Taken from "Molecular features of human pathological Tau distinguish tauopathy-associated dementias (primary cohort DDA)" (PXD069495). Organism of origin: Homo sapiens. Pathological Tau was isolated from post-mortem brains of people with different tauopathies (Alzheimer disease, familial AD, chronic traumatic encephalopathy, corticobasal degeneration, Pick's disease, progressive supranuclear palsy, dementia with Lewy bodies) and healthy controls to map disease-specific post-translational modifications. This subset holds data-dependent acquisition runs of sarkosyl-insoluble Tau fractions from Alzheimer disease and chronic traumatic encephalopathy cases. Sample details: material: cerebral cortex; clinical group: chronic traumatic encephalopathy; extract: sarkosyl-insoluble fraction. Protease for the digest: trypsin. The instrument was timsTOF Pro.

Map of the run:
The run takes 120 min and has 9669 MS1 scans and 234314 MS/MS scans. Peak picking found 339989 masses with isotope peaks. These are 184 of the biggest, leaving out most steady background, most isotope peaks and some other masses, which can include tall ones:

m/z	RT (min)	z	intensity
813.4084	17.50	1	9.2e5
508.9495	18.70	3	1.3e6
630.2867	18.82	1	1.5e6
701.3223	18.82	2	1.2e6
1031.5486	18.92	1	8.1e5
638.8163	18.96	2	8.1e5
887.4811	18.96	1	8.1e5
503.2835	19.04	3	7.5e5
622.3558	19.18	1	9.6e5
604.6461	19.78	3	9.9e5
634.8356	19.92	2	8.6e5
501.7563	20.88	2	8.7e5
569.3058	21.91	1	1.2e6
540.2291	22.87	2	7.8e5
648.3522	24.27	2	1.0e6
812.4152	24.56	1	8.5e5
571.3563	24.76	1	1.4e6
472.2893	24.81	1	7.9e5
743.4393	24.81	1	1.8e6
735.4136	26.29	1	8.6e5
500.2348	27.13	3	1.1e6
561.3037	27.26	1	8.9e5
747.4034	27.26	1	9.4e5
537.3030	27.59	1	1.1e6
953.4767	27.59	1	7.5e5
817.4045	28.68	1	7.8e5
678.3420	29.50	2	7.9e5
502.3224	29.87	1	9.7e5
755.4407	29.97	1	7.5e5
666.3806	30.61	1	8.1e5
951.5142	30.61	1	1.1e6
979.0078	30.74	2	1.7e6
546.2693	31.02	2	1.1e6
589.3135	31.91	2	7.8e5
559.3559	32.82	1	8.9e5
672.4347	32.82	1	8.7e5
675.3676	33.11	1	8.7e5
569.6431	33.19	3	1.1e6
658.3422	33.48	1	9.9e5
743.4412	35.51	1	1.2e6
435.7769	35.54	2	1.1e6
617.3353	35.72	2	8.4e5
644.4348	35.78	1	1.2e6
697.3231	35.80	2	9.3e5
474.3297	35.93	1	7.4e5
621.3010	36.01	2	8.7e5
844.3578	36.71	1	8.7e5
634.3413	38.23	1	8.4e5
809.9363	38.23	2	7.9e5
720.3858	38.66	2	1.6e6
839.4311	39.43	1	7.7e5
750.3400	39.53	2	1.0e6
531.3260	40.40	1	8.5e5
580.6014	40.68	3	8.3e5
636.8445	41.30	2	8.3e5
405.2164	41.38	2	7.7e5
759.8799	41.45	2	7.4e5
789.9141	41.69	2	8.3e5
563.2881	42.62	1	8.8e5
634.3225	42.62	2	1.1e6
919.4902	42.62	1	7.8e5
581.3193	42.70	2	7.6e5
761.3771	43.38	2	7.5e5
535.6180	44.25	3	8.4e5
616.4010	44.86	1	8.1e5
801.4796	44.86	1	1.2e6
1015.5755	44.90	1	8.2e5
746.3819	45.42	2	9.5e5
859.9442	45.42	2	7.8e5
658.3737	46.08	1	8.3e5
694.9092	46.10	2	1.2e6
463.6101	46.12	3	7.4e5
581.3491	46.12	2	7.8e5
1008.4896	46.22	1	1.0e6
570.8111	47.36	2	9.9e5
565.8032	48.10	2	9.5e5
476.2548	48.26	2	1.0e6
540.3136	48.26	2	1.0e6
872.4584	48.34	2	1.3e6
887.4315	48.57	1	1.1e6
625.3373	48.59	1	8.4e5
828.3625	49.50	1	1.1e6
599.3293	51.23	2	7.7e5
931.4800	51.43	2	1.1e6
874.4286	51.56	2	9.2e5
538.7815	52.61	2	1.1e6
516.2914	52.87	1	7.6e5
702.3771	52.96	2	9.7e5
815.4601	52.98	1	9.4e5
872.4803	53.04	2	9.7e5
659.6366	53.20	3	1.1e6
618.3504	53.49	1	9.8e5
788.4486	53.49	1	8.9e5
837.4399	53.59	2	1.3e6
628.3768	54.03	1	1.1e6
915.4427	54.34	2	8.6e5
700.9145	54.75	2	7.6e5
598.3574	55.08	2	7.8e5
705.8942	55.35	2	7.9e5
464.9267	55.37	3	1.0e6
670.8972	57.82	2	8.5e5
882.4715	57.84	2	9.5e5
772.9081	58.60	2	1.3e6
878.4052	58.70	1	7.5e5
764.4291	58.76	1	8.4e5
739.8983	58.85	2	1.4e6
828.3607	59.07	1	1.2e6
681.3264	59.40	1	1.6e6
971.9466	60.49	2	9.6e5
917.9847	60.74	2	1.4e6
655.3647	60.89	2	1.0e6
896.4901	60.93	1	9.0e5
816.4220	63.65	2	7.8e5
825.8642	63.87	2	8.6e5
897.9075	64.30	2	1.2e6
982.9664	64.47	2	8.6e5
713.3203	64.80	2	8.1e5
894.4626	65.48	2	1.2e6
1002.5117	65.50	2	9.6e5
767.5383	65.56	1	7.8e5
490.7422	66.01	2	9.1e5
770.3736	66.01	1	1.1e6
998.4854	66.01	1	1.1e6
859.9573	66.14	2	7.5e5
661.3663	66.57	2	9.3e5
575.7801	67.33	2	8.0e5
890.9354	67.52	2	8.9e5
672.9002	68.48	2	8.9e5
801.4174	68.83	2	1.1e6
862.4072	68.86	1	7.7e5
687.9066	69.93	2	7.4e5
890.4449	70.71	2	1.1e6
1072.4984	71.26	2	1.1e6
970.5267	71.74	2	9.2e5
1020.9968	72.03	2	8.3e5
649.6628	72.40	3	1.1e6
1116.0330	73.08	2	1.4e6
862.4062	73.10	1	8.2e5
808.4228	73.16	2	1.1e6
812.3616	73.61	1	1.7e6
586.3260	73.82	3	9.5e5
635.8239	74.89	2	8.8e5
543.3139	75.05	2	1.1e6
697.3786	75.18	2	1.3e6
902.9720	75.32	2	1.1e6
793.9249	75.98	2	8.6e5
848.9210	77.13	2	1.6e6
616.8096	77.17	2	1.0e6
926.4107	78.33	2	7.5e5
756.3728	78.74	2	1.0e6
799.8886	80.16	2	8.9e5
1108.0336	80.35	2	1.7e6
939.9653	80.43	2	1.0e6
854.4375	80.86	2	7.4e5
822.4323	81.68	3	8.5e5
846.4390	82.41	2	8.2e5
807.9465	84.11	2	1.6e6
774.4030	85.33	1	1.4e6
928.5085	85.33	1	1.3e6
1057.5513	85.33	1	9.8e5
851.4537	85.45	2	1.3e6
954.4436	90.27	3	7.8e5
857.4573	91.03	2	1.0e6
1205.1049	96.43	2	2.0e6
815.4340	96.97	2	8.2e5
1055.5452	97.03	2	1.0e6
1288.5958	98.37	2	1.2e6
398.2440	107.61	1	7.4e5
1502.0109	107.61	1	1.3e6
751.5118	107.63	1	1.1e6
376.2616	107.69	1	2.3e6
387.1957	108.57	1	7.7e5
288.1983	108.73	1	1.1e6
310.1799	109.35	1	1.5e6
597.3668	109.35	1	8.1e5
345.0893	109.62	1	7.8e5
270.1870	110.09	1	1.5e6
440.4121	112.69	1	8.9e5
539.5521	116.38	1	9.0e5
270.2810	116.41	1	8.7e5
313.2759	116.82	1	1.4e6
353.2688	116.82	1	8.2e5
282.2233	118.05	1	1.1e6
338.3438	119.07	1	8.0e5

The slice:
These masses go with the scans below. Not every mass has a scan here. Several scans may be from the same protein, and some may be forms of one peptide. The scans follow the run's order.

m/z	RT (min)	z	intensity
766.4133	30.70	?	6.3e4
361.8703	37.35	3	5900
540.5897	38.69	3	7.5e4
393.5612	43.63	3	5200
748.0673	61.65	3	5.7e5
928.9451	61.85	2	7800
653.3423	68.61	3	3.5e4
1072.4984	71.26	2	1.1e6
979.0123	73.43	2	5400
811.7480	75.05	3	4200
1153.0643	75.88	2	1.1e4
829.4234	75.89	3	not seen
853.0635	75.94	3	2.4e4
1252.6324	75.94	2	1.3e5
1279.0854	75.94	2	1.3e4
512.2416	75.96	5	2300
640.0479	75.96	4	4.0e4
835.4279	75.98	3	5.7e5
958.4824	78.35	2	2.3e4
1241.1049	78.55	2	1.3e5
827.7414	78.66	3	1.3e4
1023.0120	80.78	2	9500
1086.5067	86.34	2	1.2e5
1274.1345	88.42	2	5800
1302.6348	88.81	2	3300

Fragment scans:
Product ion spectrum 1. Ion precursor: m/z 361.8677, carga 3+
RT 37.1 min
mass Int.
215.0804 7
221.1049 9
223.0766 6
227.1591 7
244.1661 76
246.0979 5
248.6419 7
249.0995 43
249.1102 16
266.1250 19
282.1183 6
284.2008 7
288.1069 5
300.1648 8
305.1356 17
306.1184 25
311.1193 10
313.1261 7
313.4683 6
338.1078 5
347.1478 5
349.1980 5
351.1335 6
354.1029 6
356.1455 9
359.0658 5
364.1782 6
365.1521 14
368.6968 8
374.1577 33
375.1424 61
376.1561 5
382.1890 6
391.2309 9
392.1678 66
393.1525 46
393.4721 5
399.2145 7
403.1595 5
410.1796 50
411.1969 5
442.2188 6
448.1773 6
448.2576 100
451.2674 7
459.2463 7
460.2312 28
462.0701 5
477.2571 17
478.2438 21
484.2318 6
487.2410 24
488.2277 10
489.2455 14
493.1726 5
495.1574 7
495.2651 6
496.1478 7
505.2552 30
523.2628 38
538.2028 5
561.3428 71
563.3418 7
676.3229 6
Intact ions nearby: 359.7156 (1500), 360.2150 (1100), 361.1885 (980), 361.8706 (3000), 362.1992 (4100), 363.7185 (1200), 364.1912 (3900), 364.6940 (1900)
Proposed sequence: QHGSILGFPK
How sure: very high, 99%
What each peak is:
ion	m/z
y2	244.1661
b2-NH3	249.0995
b2	266.1250
internal-HGS	282.1183
b3-H2O	305.1356
b3-NH3	306.1184
y3	391.2309
b4-H2O	392.1678
b4-NH3	393.1525
b4	410.1796
y4	448.2576
a5	495.2651
b5-H2O	505.2552
b5	523.2628
y5	561.3428

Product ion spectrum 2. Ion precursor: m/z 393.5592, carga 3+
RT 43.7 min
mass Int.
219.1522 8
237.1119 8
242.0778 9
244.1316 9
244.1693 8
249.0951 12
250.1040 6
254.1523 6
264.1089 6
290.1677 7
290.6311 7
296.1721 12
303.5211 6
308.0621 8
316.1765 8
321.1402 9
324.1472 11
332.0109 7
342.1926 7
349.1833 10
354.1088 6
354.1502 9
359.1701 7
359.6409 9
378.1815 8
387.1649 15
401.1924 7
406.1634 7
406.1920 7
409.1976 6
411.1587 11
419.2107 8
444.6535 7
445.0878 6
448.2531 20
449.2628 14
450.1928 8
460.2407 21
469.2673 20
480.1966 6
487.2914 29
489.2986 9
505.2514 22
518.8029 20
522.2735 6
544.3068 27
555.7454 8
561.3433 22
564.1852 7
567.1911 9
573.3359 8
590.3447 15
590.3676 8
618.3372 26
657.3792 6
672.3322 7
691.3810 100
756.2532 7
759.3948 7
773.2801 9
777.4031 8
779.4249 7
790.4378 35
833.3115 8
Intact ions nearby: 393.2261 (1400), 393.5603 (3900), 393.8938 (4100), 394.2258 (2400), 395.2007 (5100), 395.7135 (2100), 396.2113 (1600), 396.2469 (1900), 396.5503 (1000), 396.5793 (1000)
Against scan 1, the neutral mass is about 95.07 Da heavier. The peaks in common include scan 1's y2, y4 and y5. Moved by the same mass: scan 1's b4 to 505.2514 (b5 here), b5 to 618.3372 (b6 here).
Proposed sequence: LQHGS(-h2o)ILGFPK
How sure: high, 85%
What each peak is:
ion	m/z
y2	244.1693
b4-NH3	419.2107
y4	448.2531
y9++	469.2673
b5	505.2514
y5-NH3	544.3068
y5	561.3433
a6	590.3447
b6	618.3372

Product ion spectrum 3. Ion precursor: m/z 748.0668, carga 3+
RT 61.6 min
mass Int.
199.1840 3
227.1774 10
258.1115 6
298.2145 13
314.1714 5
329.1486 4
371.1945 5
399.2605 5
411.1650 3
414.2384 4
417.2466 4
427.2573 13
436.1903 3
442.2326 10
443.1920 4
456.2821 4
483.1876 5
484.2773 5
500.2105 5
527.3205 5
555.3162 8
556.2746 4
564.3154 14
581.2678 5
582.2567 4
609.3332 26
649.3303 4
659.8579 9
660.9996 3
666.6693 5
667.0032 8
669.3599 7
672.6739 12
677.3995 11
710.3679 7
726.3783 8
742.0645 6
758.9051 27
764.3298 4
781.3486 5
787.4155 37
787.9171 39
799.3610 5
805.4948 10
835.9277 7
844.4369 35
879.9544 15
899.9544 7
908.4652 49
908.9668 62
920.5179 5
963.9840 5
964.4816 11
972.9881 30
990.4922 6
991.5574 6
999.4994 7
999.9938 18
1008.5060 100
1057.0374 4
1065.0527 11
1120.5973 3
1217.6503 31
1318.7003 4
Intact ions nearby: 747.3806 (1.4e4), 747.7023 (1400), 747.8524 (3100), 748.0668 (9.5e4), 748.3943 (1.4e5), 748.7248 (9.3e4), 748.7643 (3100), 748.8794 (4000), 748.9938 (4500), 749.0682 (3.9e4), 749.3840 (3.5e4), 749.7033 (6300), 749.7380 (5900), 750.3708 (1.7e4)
Proposed sequence: IIAEGANGPTTPEADKIFLER
How sure: very high, 99%
What each peak is:
ion	m/z
a2	199.1840
b2	227.1774
b3	298.2145
internal-IAE	314.1714
internal-AEGA	329.1486
internal-IAEG	371.1945
a4	399.2605
y3	417.2466
b4	427.2573
a5	456.2821
b5	484.2773
a6	527.3205
b6	555.3162
y4	564.3154
y10++	609.3332
y11++	659.8579
b7	669.3599
y19+++	672.6739
y5	677.3995
y20+++	710.3679
b8	726.3783
precursor-H2O+++	742.0645
y13++	758.9051
y14++	787.4155
y14++ 13C	787.9171
y6	805.4948
y15-NH3++	835.9277
y15++	844.4369
y16++	879.9544
y17-NH3++	899.9544
y17++	908.4652
y17++ 13C	908.9668
y7	920.5179
y18-H2O++	963.9840
y18-NH3++	964.4816
y18++	972.9881
y8	991.5574
y19-H2O++	999.4994
y19-NH3++	999.9938
y19++	1008.5060
y20++	1065.0527
y9	1120.5973
y10	1217.6503
y11	1318.7003

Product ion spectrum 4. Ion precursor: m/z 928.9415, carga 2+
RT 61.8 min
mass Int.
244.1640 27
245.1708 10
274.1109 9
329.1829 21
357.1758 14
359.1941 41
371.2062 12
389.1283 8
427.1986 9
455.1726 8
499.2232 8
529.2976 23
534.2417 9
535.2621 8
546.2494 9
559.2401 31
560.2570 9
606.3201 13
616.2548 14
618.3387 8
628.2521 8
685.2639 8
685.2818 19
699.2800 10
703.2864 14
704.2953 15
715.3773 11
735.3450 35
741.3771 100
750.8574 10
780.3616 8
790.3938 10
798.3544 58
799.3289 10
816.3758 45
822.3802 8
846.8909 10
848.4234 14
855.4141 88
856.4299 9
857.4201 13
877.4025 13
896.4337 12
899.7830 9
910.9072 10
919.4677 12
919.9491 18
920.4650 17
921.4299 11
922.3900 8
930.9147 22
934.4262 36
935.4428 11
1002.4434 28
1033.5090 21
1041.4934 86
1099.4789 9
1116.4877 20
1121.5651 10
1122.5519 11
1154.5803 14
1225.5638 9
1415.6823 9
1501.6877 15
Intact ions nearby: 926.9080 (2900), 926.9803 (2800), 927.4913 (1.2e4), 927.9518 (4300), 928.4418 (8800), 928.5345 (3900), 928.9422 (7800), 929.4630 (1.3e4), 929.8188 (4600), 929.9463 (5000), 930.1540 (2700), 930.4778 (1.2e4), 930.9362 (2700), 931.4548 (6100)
Proposed sequence: AVGESDGSIWNPDGIDPK
How sure: very high, 99%
What each peak is:
ion	m/z
y2	244.1640
a4	329.1829
b4	357.1758
y3	359.1941
internal-GESD	389.1283
y5	529.2976
b6	559.2401
b7	616.2548
b8-H2O	685.2818
b8	703.2864
y7	741.3771
y14++	750.8574
b9-H2O	798.3544
b9	816.3758
y8	855.4141
b10	1002.4434
y9	1041.4934
b11-NH3	1099.4789
b11	1116.4877
y10	1154.5803

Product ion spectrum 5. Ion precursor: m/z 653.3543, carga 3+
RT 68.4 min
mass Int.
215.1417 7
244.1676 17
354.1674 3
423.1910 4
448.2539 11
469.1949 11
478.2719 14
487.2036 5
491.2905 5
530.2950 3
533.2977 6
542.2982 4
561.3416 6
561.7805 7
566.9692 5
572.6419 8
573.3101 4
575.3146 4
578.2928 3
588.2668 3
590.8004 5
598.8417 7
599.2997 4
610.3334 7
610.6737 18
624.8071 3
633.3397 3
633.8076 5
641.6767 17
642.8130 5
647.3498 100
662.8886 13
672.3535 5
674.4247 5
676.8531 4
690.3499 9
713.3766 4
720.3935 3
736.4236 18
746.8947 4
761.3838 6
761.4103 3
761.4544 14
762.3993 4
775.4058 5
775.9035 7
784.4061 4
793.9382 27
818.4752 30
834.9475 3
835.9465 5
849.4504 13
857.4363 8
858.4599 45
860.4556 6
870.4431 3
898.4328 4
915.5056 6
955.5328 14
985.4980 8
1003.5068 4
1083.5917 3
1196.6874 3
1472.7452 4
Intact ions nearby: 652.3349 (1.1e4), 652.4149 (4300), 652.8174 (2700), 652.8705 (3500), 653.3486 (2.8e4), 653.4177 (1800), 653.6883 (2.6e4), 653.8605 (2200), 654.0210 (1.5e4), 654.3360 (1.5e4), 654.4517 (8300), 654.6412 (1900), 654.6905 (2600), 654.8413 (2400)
Relative to scan 1, this peptide measures about 874.46 Da heavier. The peaks in common include that scan's y2, y4 and y5.
Proposed sequence: ELEDFKLQHGSILGFPK
How sure: very high, 99%
What each peak is:
ion	m/z
a2	215.1417
y2	244.1676
b3-H2O	354.1674
y4	448.2539
b4-H2O	469.1949
y9++	478.2719
b4	487.2036
y10-H2O++	533.2977
y10++	542.2982
y5	561.3416
b9-H2O++	561.7805
y15+++	572.6419
y11++	598.8417
b10++	599.2997
y16+++	610.3334
b11-H2O++	633.8076
b11++	642.8130
precursor-H2O+++	647.3498
y12++	662.8886
y6	674.4247
b12-H2O++	690.3499
y13++	736.4236
b13-H2O++	746.8947
y7	761.4544
b14-H2O++	775.4058
b14-NH3++	775.9035
b14++	784.4061
y14++	793.9382
y8	818.4752
y15-H2O++	849.4504
b7-H2O	857.4363
y15++	858.4599
y9	955.5328
b8-H2O	985.4980
b8	1003.5068
y10	1083.5917
y11	1196.6874

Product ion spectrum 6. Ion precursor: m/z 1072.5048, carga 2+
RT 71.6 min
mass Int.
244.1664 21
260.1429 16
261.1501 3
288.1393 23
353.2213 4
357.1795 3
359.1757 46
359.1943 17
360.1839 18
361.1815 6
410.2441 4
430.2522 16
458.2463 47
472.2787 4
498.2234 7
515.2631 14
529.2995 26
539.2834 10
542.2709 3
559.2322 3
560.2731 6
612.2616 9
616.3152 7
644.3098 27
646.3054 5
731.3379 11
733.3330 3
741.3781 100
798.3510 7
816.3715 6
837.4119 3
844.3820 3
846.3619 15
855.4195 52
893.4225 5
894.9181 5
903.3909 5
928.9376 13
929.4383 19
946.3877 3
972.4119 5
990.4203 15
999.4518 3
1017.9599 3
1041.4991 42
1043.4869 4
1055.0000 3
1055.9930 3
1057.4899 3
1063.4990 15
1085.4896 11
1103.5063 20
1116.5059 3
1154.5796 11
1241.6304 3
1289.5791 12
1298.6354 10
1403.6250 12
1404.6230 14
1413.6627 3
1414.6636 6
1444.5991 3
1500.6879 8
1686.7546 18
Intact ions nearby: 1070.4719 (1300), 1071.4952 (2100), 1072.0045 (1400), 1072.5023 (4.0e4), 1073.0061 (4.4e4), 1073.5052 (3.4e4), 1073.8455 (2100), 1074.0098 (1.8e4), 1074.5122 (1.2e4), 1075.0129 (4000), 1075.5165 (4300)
Relative to scan 4, the neutral mass is about 287.13 Da heavier. The peaks in common include scan 4's y2, y3, y5, y7, y8, y9 and y10. Moved by the same mass: that scan's b4 to 644.3098 (b6 here), b6 to 846.3619 (b8 here), b7 to 903.3909 (b9 here), b8 to 990.4203 (b10 here), b9 to 1103.5063 (b11 here).
Proposed sequence: C(pam)IAVGESDGSIWNPDGIDPK
How sure: very high, 99%
What each peak is:
ion	m/z
y2	244.1664
a2	260.1429
b2	288.1393
internal-AVGE	357.1795
b3	359.1757
y3	359.1943
a4	430.2522
b4	458.2463
y4	472.2787
internal-PDGID	498.2234
b5	515.2631
y5	529.2995
a6	616.3152
b6	644.3098
b7	731.3379
y7	741.3781
y8-H2O	837.4119
b8	846.3619
y8	855.4195
y17++	893.4225
b9	903.3909
y18++	928.9376
y18++ 13C	929.4383
b10-H2O	972.4119
b10	990.4203
y9	1041.4991
precursor-H2O++	1063.4990
b11-H2O	1085.4896
b11	1103.5063
y10	1154.5796
y11	1241.6304
b12	1289.5791
y12	1298.6354
b13	1403.6250
b13 13C	1404.6230
y13	1413.6627
b14	1500.6879
y16	1686.7546

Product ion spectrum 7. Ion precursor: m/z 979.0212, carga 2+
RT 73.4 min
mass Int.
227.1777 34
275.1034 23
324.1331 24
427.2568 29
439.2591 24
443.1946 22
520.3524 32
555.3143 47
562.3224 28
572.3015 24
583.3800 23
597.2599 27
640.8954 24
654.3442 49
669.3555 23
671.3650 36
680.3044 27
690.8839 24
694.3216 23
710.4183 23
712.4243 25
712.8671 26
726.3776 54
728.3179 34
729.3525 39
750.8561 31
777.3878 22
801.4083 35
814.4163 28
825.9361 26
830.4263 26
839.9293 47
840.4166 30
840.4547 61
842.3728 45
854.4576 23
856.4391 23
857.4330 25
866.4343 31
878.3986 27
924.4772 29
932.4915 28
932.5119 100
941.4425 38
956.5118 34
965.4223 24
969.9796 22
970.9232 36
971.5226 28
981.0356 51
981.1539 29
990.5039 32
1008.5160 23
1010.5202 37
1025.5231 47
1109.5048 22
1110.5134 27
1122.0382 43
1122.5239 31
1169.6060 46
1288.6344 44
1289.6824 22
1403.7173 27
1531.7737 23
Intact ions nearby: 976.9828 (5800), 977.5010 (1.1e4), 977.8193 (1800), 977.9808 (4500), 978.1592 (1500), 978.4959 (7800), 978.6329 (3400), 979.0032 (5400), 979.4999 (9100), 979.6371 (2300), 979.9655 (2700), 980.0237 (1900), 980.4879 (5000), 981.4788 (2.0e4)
Relative to scan 3, this peptide measures about 285.15 Da lighter. Recurring here: that scan's b2, b4, b6, b7 and b8. Shifted by that mass, divided by the ion's charge: scan 3's y6 to 520.3524 (y4 here), y10 to 932.5119 (y8 here), y18++ to 830.4263 (y16++ here).
Proposed sequence: IIAEGANGPTTPEADKIFL
How sure: very high, 99%
What each peak is:
ion	m/z
b2	227.1777
b4	427.2568
y4	520.3524
b6	555.3143
internal-PEADKI	654.3442
b7	669.3555
b8	726.3776
y16++	830.4263
b17++	839.9293
y17-NH3++	857.4330
b10	924.4772
y8	932.5119
b11-NH3	1008.5160
b11	1025.5231

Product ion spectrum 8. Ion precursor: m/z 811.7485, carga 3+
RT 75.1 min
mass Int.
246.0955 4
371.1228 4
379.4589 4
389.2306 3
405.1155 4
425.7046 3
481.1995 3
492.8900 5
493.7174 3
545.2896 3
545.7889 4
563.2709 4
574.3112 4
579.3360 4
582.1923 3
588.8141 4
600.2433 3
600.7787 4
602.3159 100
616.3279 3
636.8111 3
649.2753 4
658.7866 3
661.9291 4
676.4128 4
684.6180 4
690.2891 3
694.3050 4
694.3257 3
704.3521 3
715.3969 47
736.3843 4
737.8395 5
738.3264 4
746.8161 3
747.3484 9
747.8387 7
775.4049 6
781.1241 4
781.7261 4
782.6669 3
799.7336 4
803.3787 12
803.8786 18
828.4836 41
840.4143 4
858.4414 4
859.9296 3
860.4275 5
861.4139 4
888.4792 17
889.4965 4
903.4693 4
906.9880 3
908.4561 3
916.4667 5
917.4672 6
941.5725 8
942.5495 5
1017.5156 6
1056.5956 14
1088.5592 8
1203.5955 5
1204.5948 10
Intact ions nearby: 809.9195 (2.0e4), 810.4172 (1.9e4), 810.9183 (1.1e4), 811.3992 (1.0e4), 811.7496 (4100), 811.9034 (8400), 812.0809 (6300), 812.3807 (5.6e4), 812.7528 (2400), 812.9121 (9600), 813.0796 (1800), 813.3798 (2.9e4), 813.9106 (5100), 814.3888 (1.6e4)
Proposed sequence: KPYEGSILEADC(pam)DILIPAASEK
How sure: high, 90%
What each peak is:
ion	m/z
y6	602.3159
y7	715.3969
b13-H2O++	737.8395
b13-NH3++	738.3264
b7	775.4049
b14++	803.3787
b14++ 13C	803.8786
y8	828.4836
b15++	859.9296
b15++ 13C	860.4275
b8	888.4792
b16++	916.4667
y9	941.5725
b9	1017.5156
y10	1056.5956
b10	1088.5592
b11	1203.5955

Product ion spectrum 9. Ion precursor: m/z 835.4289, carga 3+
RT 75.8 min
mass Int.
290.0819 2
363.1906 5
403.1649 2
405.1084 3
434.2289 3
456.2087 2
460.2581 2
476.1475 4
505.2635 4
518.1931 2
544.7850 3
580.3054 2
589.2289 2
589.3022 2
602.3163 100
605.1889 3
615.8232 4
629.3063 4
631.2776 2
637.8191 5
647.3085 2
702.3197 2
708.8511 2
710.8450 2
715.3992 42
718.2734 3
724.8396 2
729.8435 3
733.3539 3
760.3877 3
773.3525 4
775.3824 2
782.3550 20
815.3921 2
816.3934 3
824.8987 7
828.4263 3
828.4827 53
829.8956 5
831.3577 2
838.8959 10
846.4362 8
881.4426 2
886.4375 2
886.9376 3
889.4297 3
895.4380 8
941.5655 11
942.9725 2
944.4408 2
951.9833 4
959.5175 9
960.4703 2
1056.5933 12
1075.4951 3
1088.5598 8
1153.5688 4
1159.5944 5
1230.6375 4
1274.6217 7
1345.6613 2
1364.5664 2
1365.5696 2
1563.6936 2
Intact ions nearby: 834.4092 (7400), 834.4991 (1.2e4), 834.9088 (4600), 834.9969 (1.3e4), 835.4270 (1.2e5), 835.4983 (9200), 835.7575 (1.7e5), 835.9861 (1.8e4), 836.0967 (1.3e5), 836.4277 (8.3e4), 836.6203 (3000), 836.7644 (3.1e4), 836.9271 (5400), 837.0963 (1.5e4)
Relative to scan 8, the neutral mass is about 71.04 Da heavier. Recurring here: that scan's y6, y7, y8, y9 and y10. Moved by the same mass: scan 8's b7 to 846.4362 (b8 here), b8 to 959.5175 (b9 here), b9 to 1088.5598 (b10 here), b10 to 1159.5944 (b11 here), b11 to 1274.6217 (b12 here).
Proposed sequence: AKPYEGSILEADC(pam)DILIPAASEK
How sure: very high, 99%
What each peak is:
ion	m/z
internal-DC(pam)	290.0819
y3	363.1906
internal-C(pam)DI	403.1649
internal-DC(pam)D	405.1084
y4	434.2289
internal-PAASE	456.2087
b4	460.2581
internal-ADC(pam)D	476.1475
y5	505.2635
internal-DC(pam)DI	518.1931
b10++	544.7850
b11++	580.3054
b5	589.3022
y6	602.3163
y11++	615.8232
b12-NH3++	629.3063
b12++	637.8191
internal-PYEGSI	647.3085
y13++	708.8511
y7	715.3992
b13++	724.8396
b7	733.3539
b14-H2O++	773.3525
b14++	782.3550
b8-H2O	828.4263
y8	828.4827
b15-H2O++	829.8956
b15++	838.8959
b8	846.4362
b16-H2O++	886.4375
b16-NH3++	886.9376
b16++	895.4380
y9	941.5655
b17-H2O++	942.9725
b17++	951.9833
b9	959.5175
y10	1056.5933
b10	1088.5598
b11	1159.5944
y11	1230.6375
b12	1274.6217
y12	1345.6613
b14	1563.6936

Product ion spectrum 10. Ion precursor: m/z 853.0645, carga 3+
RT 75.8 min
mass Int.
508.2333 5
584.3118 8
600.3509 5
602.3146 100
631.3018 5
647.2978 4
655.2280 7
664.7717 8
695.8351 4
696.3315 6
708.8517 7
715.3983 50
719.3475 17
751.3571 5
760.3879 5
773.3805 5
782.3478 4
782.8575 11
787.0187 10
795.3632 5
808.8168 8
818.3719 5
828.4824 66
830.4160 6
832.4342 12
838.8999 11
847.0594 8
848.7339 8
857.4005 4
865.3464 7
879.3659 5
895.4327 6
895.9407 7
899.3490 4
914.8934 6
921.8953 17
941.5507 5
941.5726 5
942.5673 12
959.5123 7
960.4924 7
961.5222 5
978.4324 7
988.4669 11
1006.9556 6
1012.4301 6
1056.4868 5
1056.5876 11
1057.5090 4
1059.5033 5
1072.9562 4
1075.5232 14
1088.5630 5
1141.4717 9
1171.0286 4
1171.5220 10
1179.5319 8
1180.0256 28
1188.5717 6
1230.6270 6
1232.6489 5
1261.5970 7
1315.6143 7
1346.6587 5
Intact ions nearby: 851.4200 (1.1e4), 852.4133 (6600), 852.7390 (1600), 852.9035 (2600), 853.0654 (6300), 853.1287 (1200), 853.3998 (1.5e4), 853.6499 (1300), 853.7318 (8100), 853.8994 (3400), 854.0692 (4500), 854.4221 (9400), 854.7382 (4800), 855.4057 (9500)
Proposed sequence: AKPYEGSILEADC(pam)DILIPAASEK and an iron(III) ion in place of three protons (+52.911 Da), position not fixed by the fragments
How sure: low, 40%
What each peak is:
ion	m/z
y6-H2O	584.3118
y6	602.3146
y13++	708.8517
y7	715.3983
y14++	773.3805
b14++	808.8168
y8	828.4824
precursor-H2O+++	847.0594
b15++	865.3464
b8	899.3490
b16++	921.8953
y9	941.5726
b17++	978.4324
b9	1012.4301
y10	1056.5876
b10	1141.4717
y21-NH3++	1171.0286
y21-NH3++ 13C	1171.5220
y21++	1179.5319
y11	1230.6270

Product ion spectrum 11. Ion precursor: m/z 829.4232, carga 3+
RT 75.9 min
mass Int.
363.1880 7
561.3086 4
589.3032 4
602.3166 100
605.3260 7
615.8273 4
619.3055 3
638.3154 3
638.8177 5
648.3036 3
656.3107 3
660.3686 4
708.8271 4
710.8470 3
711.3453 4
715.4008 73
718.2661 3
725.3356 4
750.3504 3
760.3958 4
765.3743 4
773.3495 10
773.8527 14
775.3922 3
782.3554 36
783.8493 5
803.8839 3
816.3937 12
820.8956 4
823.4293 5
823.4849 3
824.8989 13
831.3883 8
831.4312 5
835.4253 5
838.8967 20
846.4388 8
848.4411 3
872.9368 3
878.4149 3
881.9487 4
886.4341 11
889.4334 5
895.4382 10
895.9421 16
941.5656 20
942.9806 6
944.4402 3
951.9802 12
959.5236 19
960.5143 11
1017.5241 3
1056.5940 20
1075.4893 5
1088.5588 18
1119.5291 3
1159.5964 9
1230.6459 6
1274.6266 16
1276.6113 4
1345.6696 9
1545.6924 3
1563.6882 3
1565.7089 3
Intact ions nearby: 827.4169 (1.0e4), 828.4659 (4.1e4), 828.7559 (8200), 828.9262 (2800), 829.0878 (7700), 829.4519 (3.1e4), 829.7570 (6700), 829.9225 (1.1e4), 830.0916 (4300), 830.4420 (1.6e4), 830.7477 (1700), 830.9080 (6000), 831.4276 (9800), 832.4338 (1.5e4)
Against scan 9, this peptide measures about 18.02 Da lighter. Shared peaks include that scan's b11, y3, y6, y7, y9, y10, y11 and y11++. Moved by the same mass, divided by the ion's charge: scan 9's b14 to 1545.6924, b14++ to 773.3495, b16++ to 886.4341, b17++ to 942.9806.
Proposed sequence: AKPYEGSILEAD(-h2o)C(pam)DILIPAASEK
How sure: high, 85%
What each peak is:
ion	m/z
y3	363.1880
a5	561.3086
b5	589.3032
y6	602.3166
y11++	615.8273
y7	715.4008
b14++	773.3495
b14++ 13C	773.8527
b15-H2O++	820.8956
precursor-H2O+++	823.4293
b8	846.4388
b16++	886.4341
y9	941.5656
b17++	942.9806
b9	959.5236
y10	1056.5940
b10	1088.5588
b11	1159.5964
y11	1230.6459
b14	1545.6924

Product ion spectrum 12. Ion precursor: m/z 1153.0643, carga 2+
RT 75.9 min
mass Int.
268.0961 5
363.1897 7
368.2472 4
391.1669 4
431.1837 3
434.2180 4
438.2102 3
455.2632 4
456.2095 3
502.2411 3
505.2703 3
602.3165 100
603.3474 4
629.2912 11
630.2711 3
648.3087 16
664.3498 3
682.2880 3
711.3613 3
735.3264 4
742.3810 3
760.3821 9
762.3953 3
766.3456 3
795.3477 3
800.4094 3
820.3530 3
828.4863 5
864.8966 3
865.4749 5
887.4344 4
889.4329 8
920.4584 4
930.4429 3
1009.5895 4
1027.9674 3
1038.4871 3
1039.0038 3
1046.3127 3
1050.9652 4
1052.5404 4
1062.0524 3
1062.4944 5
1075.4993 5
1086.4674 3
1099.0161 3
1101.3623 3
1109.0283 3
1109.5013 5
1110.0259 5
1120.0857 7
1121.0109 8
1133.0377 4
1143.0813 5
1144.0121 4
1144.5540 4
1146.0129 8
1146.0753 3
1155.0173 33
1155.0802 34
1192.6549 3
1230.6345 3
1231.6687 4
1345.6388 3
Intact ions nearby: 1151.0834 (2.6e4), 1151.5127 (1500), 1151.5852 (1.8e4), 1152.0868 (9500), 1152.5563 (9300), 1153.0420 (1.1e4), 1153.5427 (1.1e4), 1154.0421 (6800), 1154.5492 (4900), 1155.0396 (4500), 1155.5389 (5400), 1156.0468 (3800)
Against scan 8, this peptide measures about 128.11 Da lighter. Recurring here: that scan's y6 and y8. Shifted by that mass: scan 8's b8 to 760.3821 (b7 here), b11 to 1075.4993 (b10 here).
Proposed sequence: PYEGSILEADC(pam)DILIPAASEK
How sure: high, 90%
What each peak is:
ion	m/z
y3	363.1897
y4	434.2180
internal-PAASE	456.2095
y5	505.2703
y6	602.3165
b6-H2O	629.2912
b7-H2O	742.3810
b7	760.3821
y8	828.4863
b8	889.4329
b10	1075.4993
precursor-NH3++	1144.5540
y11	1230.6345

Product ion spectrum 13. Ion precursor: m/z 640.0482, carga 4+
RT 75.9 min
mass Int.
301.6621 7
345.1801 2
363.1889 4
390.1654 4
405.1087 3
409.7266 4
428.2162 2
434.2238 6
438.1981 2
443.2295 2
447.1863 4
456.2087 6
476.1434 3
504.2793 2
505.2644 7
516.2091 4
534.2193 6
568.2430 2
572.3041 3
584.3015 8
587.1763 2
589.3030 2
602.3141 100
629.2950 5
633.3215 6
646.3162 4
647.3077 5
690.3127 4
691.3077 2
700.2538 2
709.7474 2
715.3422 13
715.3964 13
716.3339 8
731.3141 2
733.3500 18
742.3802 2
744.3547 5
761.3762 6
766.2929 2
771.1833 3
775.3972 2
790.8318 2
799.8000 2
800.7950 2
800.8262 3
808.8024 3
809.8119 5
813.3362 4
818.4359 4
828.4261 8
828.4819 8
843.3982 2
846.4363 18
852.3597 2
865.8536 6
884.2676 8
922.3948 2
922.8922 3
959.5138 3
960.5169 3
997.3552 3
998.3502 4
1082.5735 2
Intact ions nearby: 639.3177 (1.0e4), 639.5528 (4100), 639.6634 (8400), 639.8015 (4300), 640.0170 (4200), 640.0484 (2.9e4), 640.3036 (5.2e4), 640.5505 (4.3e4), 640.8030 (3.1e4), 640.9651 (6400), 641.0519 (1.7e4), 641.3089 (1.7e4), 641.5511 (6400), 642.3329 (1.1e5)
Relative to scan 9, this peptide measures about 52.90 Da heavier. The peaks in common include that scan's b8, b9, y3, y4, y5, y6, y7 and y8. Shifted by that mass, divided by the ion's charge: that scan's b14++ to 808.8024.
Proposed sequence: AKPYEGSILEADC(pam)DILIPAASEK plus an iron(III) ion in place of three protons (+52.911 Da), site not determined
How sure: high, 90%
What each peak is:
ion	m/z
y6++	301.6621
y3-H2O	345.1801
y3	363.1889
internal-PYE	390.1654
y4	434.2238
b4-NH3	443.2295
internal-PYEG	447.1863
internal-PAASE	456.2087
y5	505.2644
internal-PYEGS	534.2193
y6-H2O	584.3015
b5	589.3030
y6	602.3141
b6-NH3	629.2950
b6	646.3162
internal-PYEGSI	647.3077
b7-H2O	715.3422
y7	715.3964
b7-NH3	716.3339
b7	733.3500
y14-H2O++	790.8318
b14-H2O++	799.8000
b14++	808.8024
a8	818.4359
b8-H2O	828.4261
y8	828.4819
b8	846.4363
b9	959.5138
b9 13C	960.5169

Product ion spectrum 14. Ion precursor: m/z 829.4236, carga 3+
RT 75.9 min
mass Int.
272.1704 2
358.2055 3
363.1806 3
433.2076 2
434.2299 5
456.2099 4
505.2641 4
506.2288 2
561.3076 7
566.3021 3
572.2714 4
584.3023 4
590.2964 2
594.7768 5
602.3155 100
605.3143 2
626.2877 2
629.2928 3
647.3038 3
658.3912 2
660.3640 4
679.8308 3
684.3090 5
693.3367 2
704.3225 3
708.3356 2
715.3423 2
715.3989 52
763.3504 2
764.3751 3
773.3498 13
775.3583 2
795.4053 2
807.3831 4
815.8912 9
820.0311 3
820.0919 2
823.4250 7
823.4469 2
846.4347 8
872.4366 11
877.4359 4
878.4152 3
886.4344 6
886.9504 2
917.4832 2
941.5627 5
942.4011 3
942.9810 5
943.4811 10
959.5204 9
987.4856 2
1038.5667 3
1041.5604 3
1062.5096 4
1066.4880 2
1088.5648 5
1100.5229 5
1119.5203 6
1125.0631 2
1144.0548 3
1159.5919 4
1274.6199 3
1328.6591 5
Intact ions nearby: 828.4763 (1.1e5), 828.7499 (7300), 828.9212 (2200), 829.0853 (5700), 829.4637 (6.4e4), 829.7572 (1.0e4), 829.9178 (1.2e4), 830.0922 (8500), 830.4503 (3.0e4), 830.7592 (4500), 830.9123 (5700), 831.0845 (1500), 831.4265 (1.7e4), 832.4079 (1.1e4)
The same precursor as scan 11 and at about the same time. A modification may sit on another residue here, which would move the fragments between the two sites. Recurring here: scan 11's b11, b14++, b16++, b17++, y3, y6, y7 and y9.
Proposed sequence: AKPYEGSILEADC(pam)D(-h2o)ILIPAASEK
How sure: moderate, 80%
Alternatives: AKPYEGSILEAD(-h2o)C(pam)DILIPAASEK [very low, 5%]
The doubt is over which residue is modified.
What each peak is, taking the likeliest candidate:
ion	m/z
y7++	358.2055
y3	363.1806
y4	434.2299
internal-PAASE	456.2099
y5	505.2641
b5-NH3	572.2714
y6-H2O	584.3023
y6	602.3155
b6-NH3	629.2928
internal-PYEGSI	647.3038
b7-H2O	715.3423
y7	715.3989
y14++	764.3751
b14++	773.3498
precursor-H2O+++	823.4250
b8	846.4347
b16-H2O++	877.4359
b16++	886.4344
y9	941.5627
b17++	942.9810
b17++ 13C	943.4811
b9	959.5204
y10	1038.5667
b10	1088.5648
y21++	1144.0548
b11	1159.5919
b12	1274.6199

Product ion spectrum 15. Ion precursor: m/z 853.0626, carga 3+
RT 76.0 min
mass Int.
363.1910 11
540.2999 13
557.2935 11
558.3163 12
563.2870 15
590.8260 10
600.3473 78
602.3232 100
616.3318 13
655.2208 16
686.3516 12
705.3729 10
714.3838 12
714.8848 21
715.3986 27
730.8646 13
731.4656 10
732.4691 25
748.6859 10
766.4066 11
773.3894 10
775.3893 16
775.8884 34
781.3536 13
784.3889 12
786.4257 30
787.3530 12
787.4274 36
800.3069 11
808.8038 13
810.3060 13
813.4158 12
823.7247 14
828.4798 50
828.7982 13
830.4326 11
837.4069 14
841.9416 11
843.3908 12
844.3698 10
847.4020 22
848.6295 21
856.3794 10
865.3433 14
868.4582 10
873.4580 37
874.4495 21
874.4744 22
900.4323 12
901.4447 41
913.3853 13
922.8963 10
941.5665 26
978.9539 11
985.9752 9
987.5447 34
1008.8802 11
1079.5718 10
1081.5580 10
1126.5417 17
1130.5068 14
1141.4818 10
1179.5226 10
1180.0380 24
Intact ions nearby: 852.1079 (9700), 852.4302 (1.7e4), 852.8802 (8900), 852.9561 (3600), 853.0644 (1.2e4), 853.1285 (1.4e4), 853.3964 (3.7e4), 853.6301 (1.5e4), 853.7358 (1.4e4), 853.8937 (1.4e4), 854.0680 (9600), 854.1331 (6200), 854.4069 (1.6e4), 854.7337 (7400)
Proposed sequence: AKPYEGSILEADC(pam)DILIPAASEK with an iron(III) ion in place of three protons (+52.911 Da) (unlocalised)
How sure: low, 40%
What each peak is:
ion	m/z
y3	363.1910
y6	602.3232
y7	715.3986
b14-NH3++	800.3069
b14++	808.8038
y8	828.4798
precursor-NH3+++	847.4020
y15++	856.3794
b15++	865.3433
b16-NH3++	913.3853
y9	941.5665
b10	1141.4818
y21++	1179.5226

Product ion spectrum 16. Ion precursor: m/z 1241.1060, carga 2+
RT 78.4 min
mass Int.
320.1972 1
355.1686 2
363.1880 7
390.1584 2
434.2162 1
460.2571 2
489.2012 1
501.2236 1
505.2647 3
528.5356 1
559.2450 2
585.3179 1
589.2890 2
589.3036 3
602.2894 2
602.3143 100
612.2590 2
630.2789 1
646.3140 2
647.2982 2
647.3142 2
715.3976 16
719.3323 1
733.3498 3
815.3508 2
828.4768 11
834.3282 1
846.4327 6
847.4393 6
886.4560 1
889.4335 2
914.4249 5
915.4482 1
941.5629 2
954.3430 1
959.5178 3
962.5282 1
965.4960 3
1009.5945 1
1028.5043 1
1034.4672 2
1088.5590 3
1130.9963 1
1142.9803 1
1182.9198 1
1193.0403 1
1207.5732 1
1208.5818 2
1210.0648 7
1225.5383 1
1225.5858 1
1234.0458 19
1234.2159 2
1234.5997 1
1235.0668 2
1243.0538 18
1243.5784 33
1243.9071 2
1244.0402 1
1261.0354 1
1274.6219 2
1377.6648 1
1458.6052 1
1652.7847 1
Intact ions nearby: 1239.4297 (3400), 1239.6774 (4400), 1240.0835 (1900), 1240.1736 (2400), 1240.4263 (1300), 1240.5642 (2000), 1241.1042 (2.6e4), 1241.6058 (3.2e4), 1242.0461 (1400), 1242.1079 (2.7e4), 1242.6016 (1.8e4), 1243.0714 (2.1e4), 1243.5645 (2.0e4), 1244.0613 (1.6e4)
Compared with scan 9, the neutral mass is about 23.07 Da lighter. The peaks in common include scan 9's b10, b12, y3, y5, y6, y7, y8 and y9. Shifted by that mass: scan 9's y11 to 1207.5732.
Proposed sequence: AKPYEGSILEADC(triox)DILIPAASEK
How sure: high, 85%
What each peak is:
ion	m/z
y3	363.1880
y4	434.2162
b4	460.2571
y5	505.2647
b5	589.3036
y6	602.3143
b6	646.3140
internal-PYEGSI	647.2982
y7	715.3976
b7	733.3498
y8	828.4768
b8	846.4327
b8 13C	847.4393
y9	941.5629
b9	959.5178
b10	1088.5590
y11	1207.5732
b12	1274.6219

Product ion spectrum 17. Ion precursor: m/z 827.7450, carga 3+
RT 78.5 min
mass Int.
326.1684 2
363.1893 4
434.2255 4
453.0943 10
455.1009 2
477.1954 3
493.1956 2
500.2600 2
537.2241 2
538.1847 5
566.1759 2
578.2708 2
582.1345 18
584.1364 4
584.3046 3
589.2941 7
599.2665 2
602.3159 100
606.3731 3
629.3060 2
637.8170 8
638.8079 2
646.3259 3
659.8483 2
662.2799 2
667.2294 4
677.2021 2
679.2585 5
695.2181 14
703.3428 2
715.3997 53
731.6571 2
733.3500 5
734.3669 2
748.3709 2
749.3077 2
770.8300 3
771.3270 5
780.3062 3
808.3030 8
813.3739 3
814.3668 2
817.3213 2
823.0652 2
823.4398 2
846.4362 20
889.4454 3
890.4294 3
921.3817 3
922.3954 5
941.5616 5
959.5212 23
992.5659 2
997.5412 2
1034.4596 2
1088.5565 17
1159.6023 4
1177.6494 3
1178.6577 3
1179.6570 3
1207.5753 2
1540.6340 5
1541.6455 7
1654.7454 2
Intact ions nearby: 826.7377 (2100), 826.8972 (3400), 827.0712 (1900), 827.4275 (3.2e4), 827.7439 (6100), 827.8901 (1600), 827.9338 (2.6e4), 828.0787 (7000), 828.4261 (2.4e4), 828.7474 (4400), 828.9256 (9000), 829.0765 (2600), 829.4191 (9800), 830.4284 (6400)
The same neutral mass as scan 16, at another charge and at about the same time. Recurring here: that scan's b9, b10, y3, y4, y6, y7, y9 and y11.
Proposed sequence: AKPYEGSILEADC(triox)DILIPAASEK
How sure: high, 85%
What each peak is:
ion	m/z
y3	363.1893
y4	434.2255
internal-ADC(triox)D	453.0943
internal-C(triox)DIL	493.1956
y6-H2O	584.3046
b5	589.2941
y6	602.3159
b12-NH3++	629.3060
b12++	637.8170
b6	646.3259
y7	715.3997
b7	733.3500
b14++	770.8300
b14++ 13C	771.3270
b8	846.4362
y9	941.5616
b9	959.5212
b10	1088.5565
b11	1159.6023
y11	1207.5753
b14	1540.6340
b14 13C	1541.6455

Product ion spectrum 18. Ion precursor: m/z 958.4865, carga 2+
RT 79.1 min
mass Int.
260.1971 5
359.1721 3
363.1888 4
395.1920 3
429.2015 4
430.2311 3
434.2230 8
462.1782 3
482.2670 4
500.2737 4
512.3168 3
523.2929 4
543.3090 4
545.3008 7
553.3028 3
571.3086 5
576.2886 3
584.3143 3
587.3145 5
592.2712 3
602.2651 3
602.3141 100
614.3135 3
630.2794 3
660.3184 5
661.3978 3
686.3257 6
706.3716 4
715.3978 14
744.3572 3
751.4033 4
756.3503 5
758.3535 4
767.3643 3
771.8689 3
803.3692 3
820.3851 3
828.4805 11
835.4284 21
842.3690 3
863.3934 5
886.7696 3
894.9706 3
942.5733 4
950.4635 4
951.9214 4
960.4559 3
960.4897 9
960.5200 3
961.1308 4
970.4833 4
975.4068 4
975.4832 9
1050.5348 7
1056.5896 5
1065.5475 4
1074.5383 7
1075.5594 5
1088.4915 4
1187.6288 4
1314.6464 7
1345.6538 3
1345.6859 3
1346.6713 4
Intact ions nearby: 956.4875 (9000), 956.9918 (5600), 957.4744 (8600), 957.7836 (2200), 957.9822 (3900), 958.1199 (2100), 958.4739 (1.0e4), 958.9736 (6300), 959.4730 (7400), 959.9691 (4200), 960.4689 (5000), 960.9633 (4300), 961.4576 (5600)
Relative to scan 12, the neutral mass is about 389.16 Da lighter. Shared peaks include that scan's y3, y4, y6 and y8. Moved by the same mass: that scan's b8 to 500.2737 (b5 here).
Proposed sequence: GSILEADC(pam)DILIPAASEK
How sure: very high, 99%
What each peak is:
ion	m/z
y3	363.1888
y4	434.2230
b5	500.2737
a6	543.3090
b6-H2O	553.3028
b6	571.3086
y6	602.3141
b7	686.3257
y7	715.3978
y8	828.4805
b8-H2O	842.3690
b9	975.4068
y10	1056.5896
b10	1088.4915
b12	1314.6464
y12	1345.6538

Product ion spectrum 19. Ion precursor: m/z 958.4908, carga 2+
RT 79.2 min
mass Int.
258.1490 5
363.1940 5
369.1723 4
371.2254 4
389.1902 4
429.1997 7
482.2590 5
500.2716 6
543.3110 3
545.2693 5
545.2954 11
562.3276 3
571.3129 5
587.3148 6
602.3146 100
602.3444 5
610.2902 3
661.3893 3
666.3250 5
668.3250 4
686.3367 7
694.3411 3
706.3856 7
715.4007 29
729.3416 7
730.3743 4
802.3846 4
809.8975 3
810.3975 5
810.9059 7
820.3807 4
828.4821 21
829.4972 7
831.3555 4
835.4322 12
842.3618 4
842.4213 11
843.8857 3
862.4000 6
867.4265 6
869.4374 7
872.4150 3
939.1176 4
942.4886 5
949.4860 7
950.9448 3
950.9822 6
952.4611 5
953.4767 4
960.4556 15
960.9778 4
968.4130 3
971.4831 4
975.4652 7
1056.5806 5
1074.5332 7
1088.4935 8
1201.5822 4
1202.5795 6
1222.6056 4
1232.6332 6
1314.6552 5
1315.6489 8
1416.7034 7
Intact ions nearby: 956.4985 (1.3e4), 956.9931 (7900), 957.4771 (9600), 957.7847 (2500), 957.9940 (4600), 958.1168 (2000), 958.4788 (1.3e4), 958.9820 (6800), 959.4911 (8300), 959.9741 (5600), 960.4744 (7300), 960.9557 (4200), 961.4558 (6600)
Same precursor as scan 18 and at about the same time. Shared peaks include scan 18's b7, b10, b12, y3, y6, y7, y8 and y10.
Proposed sequence: GSILEADC(pam)DILIPAASEK
How sure: very high, 99%
What each peak is:
ion	m/z
b3	258.1490
y3	363.1940
b4	371.2254
internal-LEAD	429.1997
b5-H2O	482.2590
b5	500.2716
a6	543.3110
b6	571.3129
y6	602.3146
b7-H2O	668.3250
b7	686.3367
y7	715.4007
y8	828.4821
b8-H2O	842.3618
precursor-H2O++	949.4860
y10	1056.5806
b10	1088.4935
b11	1201.5822
b12	1314.6552
b12 13C	1315.6489
y13	1416.7034

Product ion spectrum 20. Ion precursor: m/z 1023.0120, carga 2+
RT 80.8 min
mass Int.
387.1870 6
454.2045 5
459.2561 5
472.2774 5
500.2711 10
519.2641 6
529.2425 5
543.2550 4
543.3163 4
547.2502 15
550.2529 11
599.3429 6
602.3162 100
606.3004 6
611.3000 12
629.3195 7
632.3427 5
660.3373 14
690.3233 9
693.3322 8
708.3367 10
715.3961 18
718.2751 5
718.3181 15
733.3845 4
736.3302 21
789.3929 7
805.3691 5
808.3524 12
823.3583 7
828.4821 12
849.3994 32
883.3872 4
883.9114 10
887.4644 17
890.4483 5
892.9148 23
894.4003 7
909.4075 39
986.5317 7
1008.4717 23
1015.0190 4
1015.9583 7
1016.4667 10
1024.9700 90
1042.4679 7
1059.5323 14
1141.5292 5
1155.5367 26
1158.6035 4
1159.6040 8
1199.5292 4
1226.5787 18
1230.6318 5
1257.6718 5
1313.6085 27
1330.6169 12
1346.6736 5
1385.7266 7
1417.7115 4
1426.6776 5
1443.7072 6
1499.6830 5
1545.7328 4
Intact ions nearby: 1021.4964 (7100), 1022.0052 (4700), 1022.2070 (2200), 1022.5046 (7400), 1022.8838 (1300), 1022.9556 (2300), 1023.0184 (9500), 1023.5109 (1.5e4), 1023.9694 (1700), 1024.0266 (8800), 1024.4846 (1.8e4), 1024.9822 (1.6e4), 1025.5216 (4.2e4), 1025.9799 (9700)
Compared with scan 19, this peptide measures about 129.04 Da heavier. The peaks in common include that scan's y6, y7 and y8. Shifted by that mass: scan 19's b3 to 387.1870 (b4 here), b4 to 500.2711 (b5 here), b5 to 629.3195 (b6 here), b11 to 1330.6169 (b12 here), b12 to 1443.7072 (b13 here).
Proposed sequence: EGSILEADC(pam)DILIPAASEK
How sure: high, 90%
What each peak is:
ion	m/z
b4	387.1870
a5	472.2774
b5	500.2711
y6	602.3162
b6-H2O	611.3000
b6	629.3195
y7	715.3961
y8	828.4821
b11-H2O	1199.5292
y11	1230.6318
b12	1330.6169
b13	1443.7072
y14	1545.7328

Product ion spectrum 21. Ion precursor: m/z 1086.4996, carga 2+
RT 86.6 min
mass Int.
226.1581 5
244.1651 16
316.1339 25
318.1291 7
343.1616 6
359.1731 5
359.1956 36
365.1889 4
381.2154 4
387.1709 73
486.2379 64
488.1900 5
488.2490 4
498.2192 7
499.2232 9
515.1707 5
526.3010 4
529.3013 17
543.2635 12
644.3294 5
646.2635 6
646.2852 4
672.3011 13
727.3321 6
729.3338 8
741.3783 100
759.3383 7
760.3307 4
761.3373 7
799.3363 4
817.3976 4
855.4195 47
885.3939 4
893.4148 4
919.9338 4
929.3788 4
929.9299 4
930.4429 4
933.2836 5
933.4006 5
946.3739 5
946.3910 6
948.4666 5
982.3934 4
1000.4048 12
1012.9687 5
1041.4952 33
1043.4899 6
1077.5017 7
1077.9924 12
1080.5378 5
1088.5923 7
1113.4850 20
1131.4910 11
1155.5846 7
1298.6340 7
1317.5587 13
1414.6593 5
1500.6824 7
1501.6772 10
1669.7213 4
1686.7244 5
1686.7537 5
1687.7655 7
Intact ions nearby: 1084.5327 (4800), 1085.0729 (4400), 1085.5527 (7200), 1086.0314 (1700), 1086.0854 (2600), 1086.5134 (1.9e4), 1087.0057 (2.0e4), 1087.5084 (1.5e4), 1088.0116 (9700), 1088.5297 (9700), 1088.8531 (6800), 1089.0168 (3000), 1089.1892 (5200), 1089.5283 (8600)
Compared with scan 6, this peptide measures about 27.99 Da heavier. The peaks in common include scan 6's y3, y5, y7, y8, y9, y12, y16 and y17++. Shifted by that mass: that scan's b2 to 316.1339, b3 to 387.1709, b4 to 486.2379, b5 to 543.2635, b6 to 672.3011.
Proposed sequence: (fo)-C(pam)IAVGESDGSIWNPDGIDPK
How sure: high, 90%
What each peak is:
ion	m/z
y2	244.1651
b2	316.1339
a3	359.1731
y3	359.1956
b3	387.1709
b4	486.2379
internal-PDGID	498.2192
y5	529.3013
b5	543.2635
y6	644.3294
b6	672.3011
y7	741.3783
b7	759.3383
y8	855.4195
y17++	893.4148
y18-H2O++	919.9338
b10-H2O	1000.4048
y9	1041.4952
precursor-H2O++	1077.5017
precursor-NH3++	1077.9924
b11-H2O	1113.4850
b11	1131.4910
y12	1298.6340
b12	1317.5587
y14	1500.6824
y14 13C	1501.6772
y16-NH3	1669.7213
y16	1686.7537
y16 13C	1687.7655

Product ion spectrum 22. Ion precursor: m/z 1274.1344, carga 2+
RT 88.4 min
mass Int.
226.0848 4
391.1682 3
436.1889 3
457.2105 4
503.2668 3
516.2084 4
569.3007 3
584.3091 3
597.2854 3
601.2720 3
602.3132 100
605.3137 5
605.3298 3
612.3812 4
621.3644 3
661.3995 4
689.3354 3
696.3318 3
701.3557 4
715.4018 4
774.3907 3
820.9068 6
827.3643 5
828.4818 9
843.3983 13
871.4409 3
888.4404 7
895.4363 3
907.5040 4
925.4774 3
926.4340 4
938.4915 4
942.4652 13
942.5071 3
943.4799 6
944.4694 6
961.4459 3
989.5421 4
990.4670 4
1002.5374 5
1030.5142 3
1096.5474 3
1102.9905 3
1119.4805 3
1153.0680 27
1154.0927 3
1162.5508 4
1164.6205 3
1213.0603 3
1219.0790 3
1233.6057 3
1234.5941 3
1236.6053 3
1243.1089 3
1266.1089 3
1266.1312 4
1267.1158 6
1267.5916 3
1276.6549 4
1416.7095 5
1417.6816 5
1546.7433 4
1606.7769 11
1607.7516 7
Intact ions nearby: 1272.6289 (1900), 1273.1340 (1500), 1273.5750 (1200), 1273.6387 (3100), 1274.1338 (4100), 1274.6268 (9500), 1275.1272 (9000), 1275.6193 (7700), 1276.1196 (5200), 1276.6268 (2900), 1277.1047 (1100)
Proposed sequence: (carb)-AKPYEGSILEADC(pam)DILIPAASEK
How sure: very low, 35%
Alternatives: AK(carb)PYEGSILEADC(pam)DILIPAASEK [very low, 5%]
The doubt is over which residue is modified.
What each peak is, taking the likeliest candidate:
ion	m/z
b4	503.2668
y6-H2O	584.3091
y6	602.3132
b6	689.3354
y7	715.4018
y15-H2O++	820.9068
y8	828.4818
b8-H2O	871.4409
b9	1002.5374
y21++	1153.0680
y13	1416.7095

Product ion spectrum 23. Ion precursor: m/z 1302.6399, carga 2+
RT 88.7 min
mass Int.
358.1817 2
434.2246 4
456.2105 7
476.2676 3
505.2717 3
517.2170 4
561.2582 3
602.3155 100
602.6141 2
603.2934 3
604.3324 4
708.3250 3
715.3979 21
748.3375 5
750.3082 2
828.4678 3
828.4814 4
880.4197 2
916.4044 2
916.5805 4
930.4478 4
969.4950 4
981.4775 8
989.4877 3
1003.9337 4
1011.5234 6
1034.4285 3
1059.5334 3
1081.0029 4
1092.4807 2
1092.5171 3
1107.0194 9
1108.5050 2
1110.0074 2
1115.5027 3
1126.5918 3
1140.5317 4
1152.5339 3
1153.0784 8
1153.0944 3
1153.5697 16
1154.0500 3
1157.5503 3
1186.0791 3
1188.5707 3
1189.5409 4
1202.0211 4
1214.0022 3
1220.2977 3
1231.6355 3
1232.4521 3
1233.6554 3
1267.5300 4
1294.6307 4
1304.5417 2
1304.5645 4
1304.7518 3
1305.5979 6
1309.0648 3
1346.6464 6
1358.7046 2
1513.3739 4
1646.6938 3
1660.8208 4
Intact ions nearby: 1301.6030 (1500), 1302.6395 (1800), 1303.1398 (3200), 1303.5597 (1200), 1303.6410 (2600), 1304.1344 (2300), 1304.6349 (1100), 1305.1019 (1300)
Proposed sequence: AK(succ)PYEGSILEADC(pam)DILIPAASEK
How sure: low, 40%
What each peak is:
ion	m/z
y4	434.2246
internal-PAASE	456.2105
y6	602.3155
y7	715.3979
y8	828.4814
b9	1059.5334
y21++	1153.0784
b10	1188.5707
b14-NH3	1646.6938

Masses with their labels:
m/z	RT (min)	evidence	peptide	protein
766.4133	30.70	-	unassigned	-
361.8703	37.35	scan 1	QHGSILGFPK	GLUD1 (or a close relative)
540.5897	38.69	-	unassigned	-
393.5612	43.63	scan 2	LQHGS(-h2o)ILGFPK	GLUD1 (or a close relative)
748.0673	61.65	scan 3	IIAEGANGPTTPEADKIFLER	GLUD1 (or a close relative)
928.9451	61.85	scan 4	AVGESDGSIWNPDGIDPK	GLUD1 (or a close relative)
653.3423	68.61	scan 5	ELEDFKLQHGSILGFPK	GLUD1 (or a close relative)
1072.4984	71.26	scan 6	C(pam)IAVGESDGSIWNPDGIDPK	GLUD1 (or a close relative)
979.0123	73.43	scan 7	IIAEGANGPTTPEADKIFL	GLUD1 (or a close relative)
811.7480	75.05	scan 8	KPYEGSILEADC(pam)DILIPAASEK	GLUD1
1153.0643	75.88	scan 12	PYEGSILEADC(pam)DILIPAASEK	GLUD1
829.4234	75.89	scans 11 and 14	AKPYEGSILEAD(-h2o)C(pam)DILIPAASEK	GLUD1
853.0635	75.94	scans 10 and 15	AKPYEGSILEADC(pam)DILIPAASEK with an iron(III) ion in place of three protons (+52.911 Da); the site is not settled (only a guess)	GLUD1, if the peptide is right
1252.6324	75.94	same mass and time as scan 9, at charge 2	AKPYEGSILEADC(pam)DILIPAASEK	GLUD1
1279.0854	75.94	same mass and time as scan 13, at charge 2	AKPYEGSILEADC(pam)DILIPAASEK with an iron(III) ion in place of three protons (+52.911 Da); the site is not settled	GLUD1
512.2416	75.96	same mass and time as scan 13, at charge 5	AKPYEGSILEADC(pam)DILIPAASEK with an iron(III) ion in place of three protons (+52.911 Da) (unlocalised)	GLUD1
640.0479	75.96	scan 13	AKPYEGSILEADC(pam)DILIPAASEK with an iron(III) ion in place of three protons (+52.911 Da) (unlocalised)	GLUD1
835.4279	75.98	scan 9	AKPYEGSILEADC(pam)DILIPAASEK	GLUD1
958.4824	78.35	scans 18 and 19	GSILEADC(pam)DILIPAASEK	GLUD1
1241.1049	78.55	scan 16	AKPYEGSILEADC(triox)DILIPAASEK	GLUD1
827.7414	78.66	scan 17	AKPYEGSILEADC(triox)DILIPAASEK	GLUD1
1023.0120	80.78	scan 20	EGSILEADC(pam)DILIPAASEK	GLUD1
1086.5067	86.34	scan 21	(fo)-C(pam)IAVGESDGSIWNPDGIDPK	GLUD1 (or a close relative)
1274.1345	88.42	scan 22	(carb)-AKPYEGSILEADC(pam)DILIPAASEK (only a guess)	GLUD1, if the peptide is right
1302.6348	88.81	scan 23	AK(succ)PYEGSILEADC(pam)DILIPAASEK (only a guess)	GLUD1, if the peptide is right

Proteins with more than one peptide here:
- Scans 1, 2, 3, 4, 5, 6, 7, 8, 9, 11, 12, 13, 14, 16, 17, 18, 19, 20 and 21: 12 peptides of Glutamate dehydrogenase 1, mitochondrial (GLUD1, P00367). These scans cover residues 327-386 and 400-420 of its 558 residues. 7 of the peptides could also come from a close relative. Scans 10, 15, 22 and 23 may belong here too.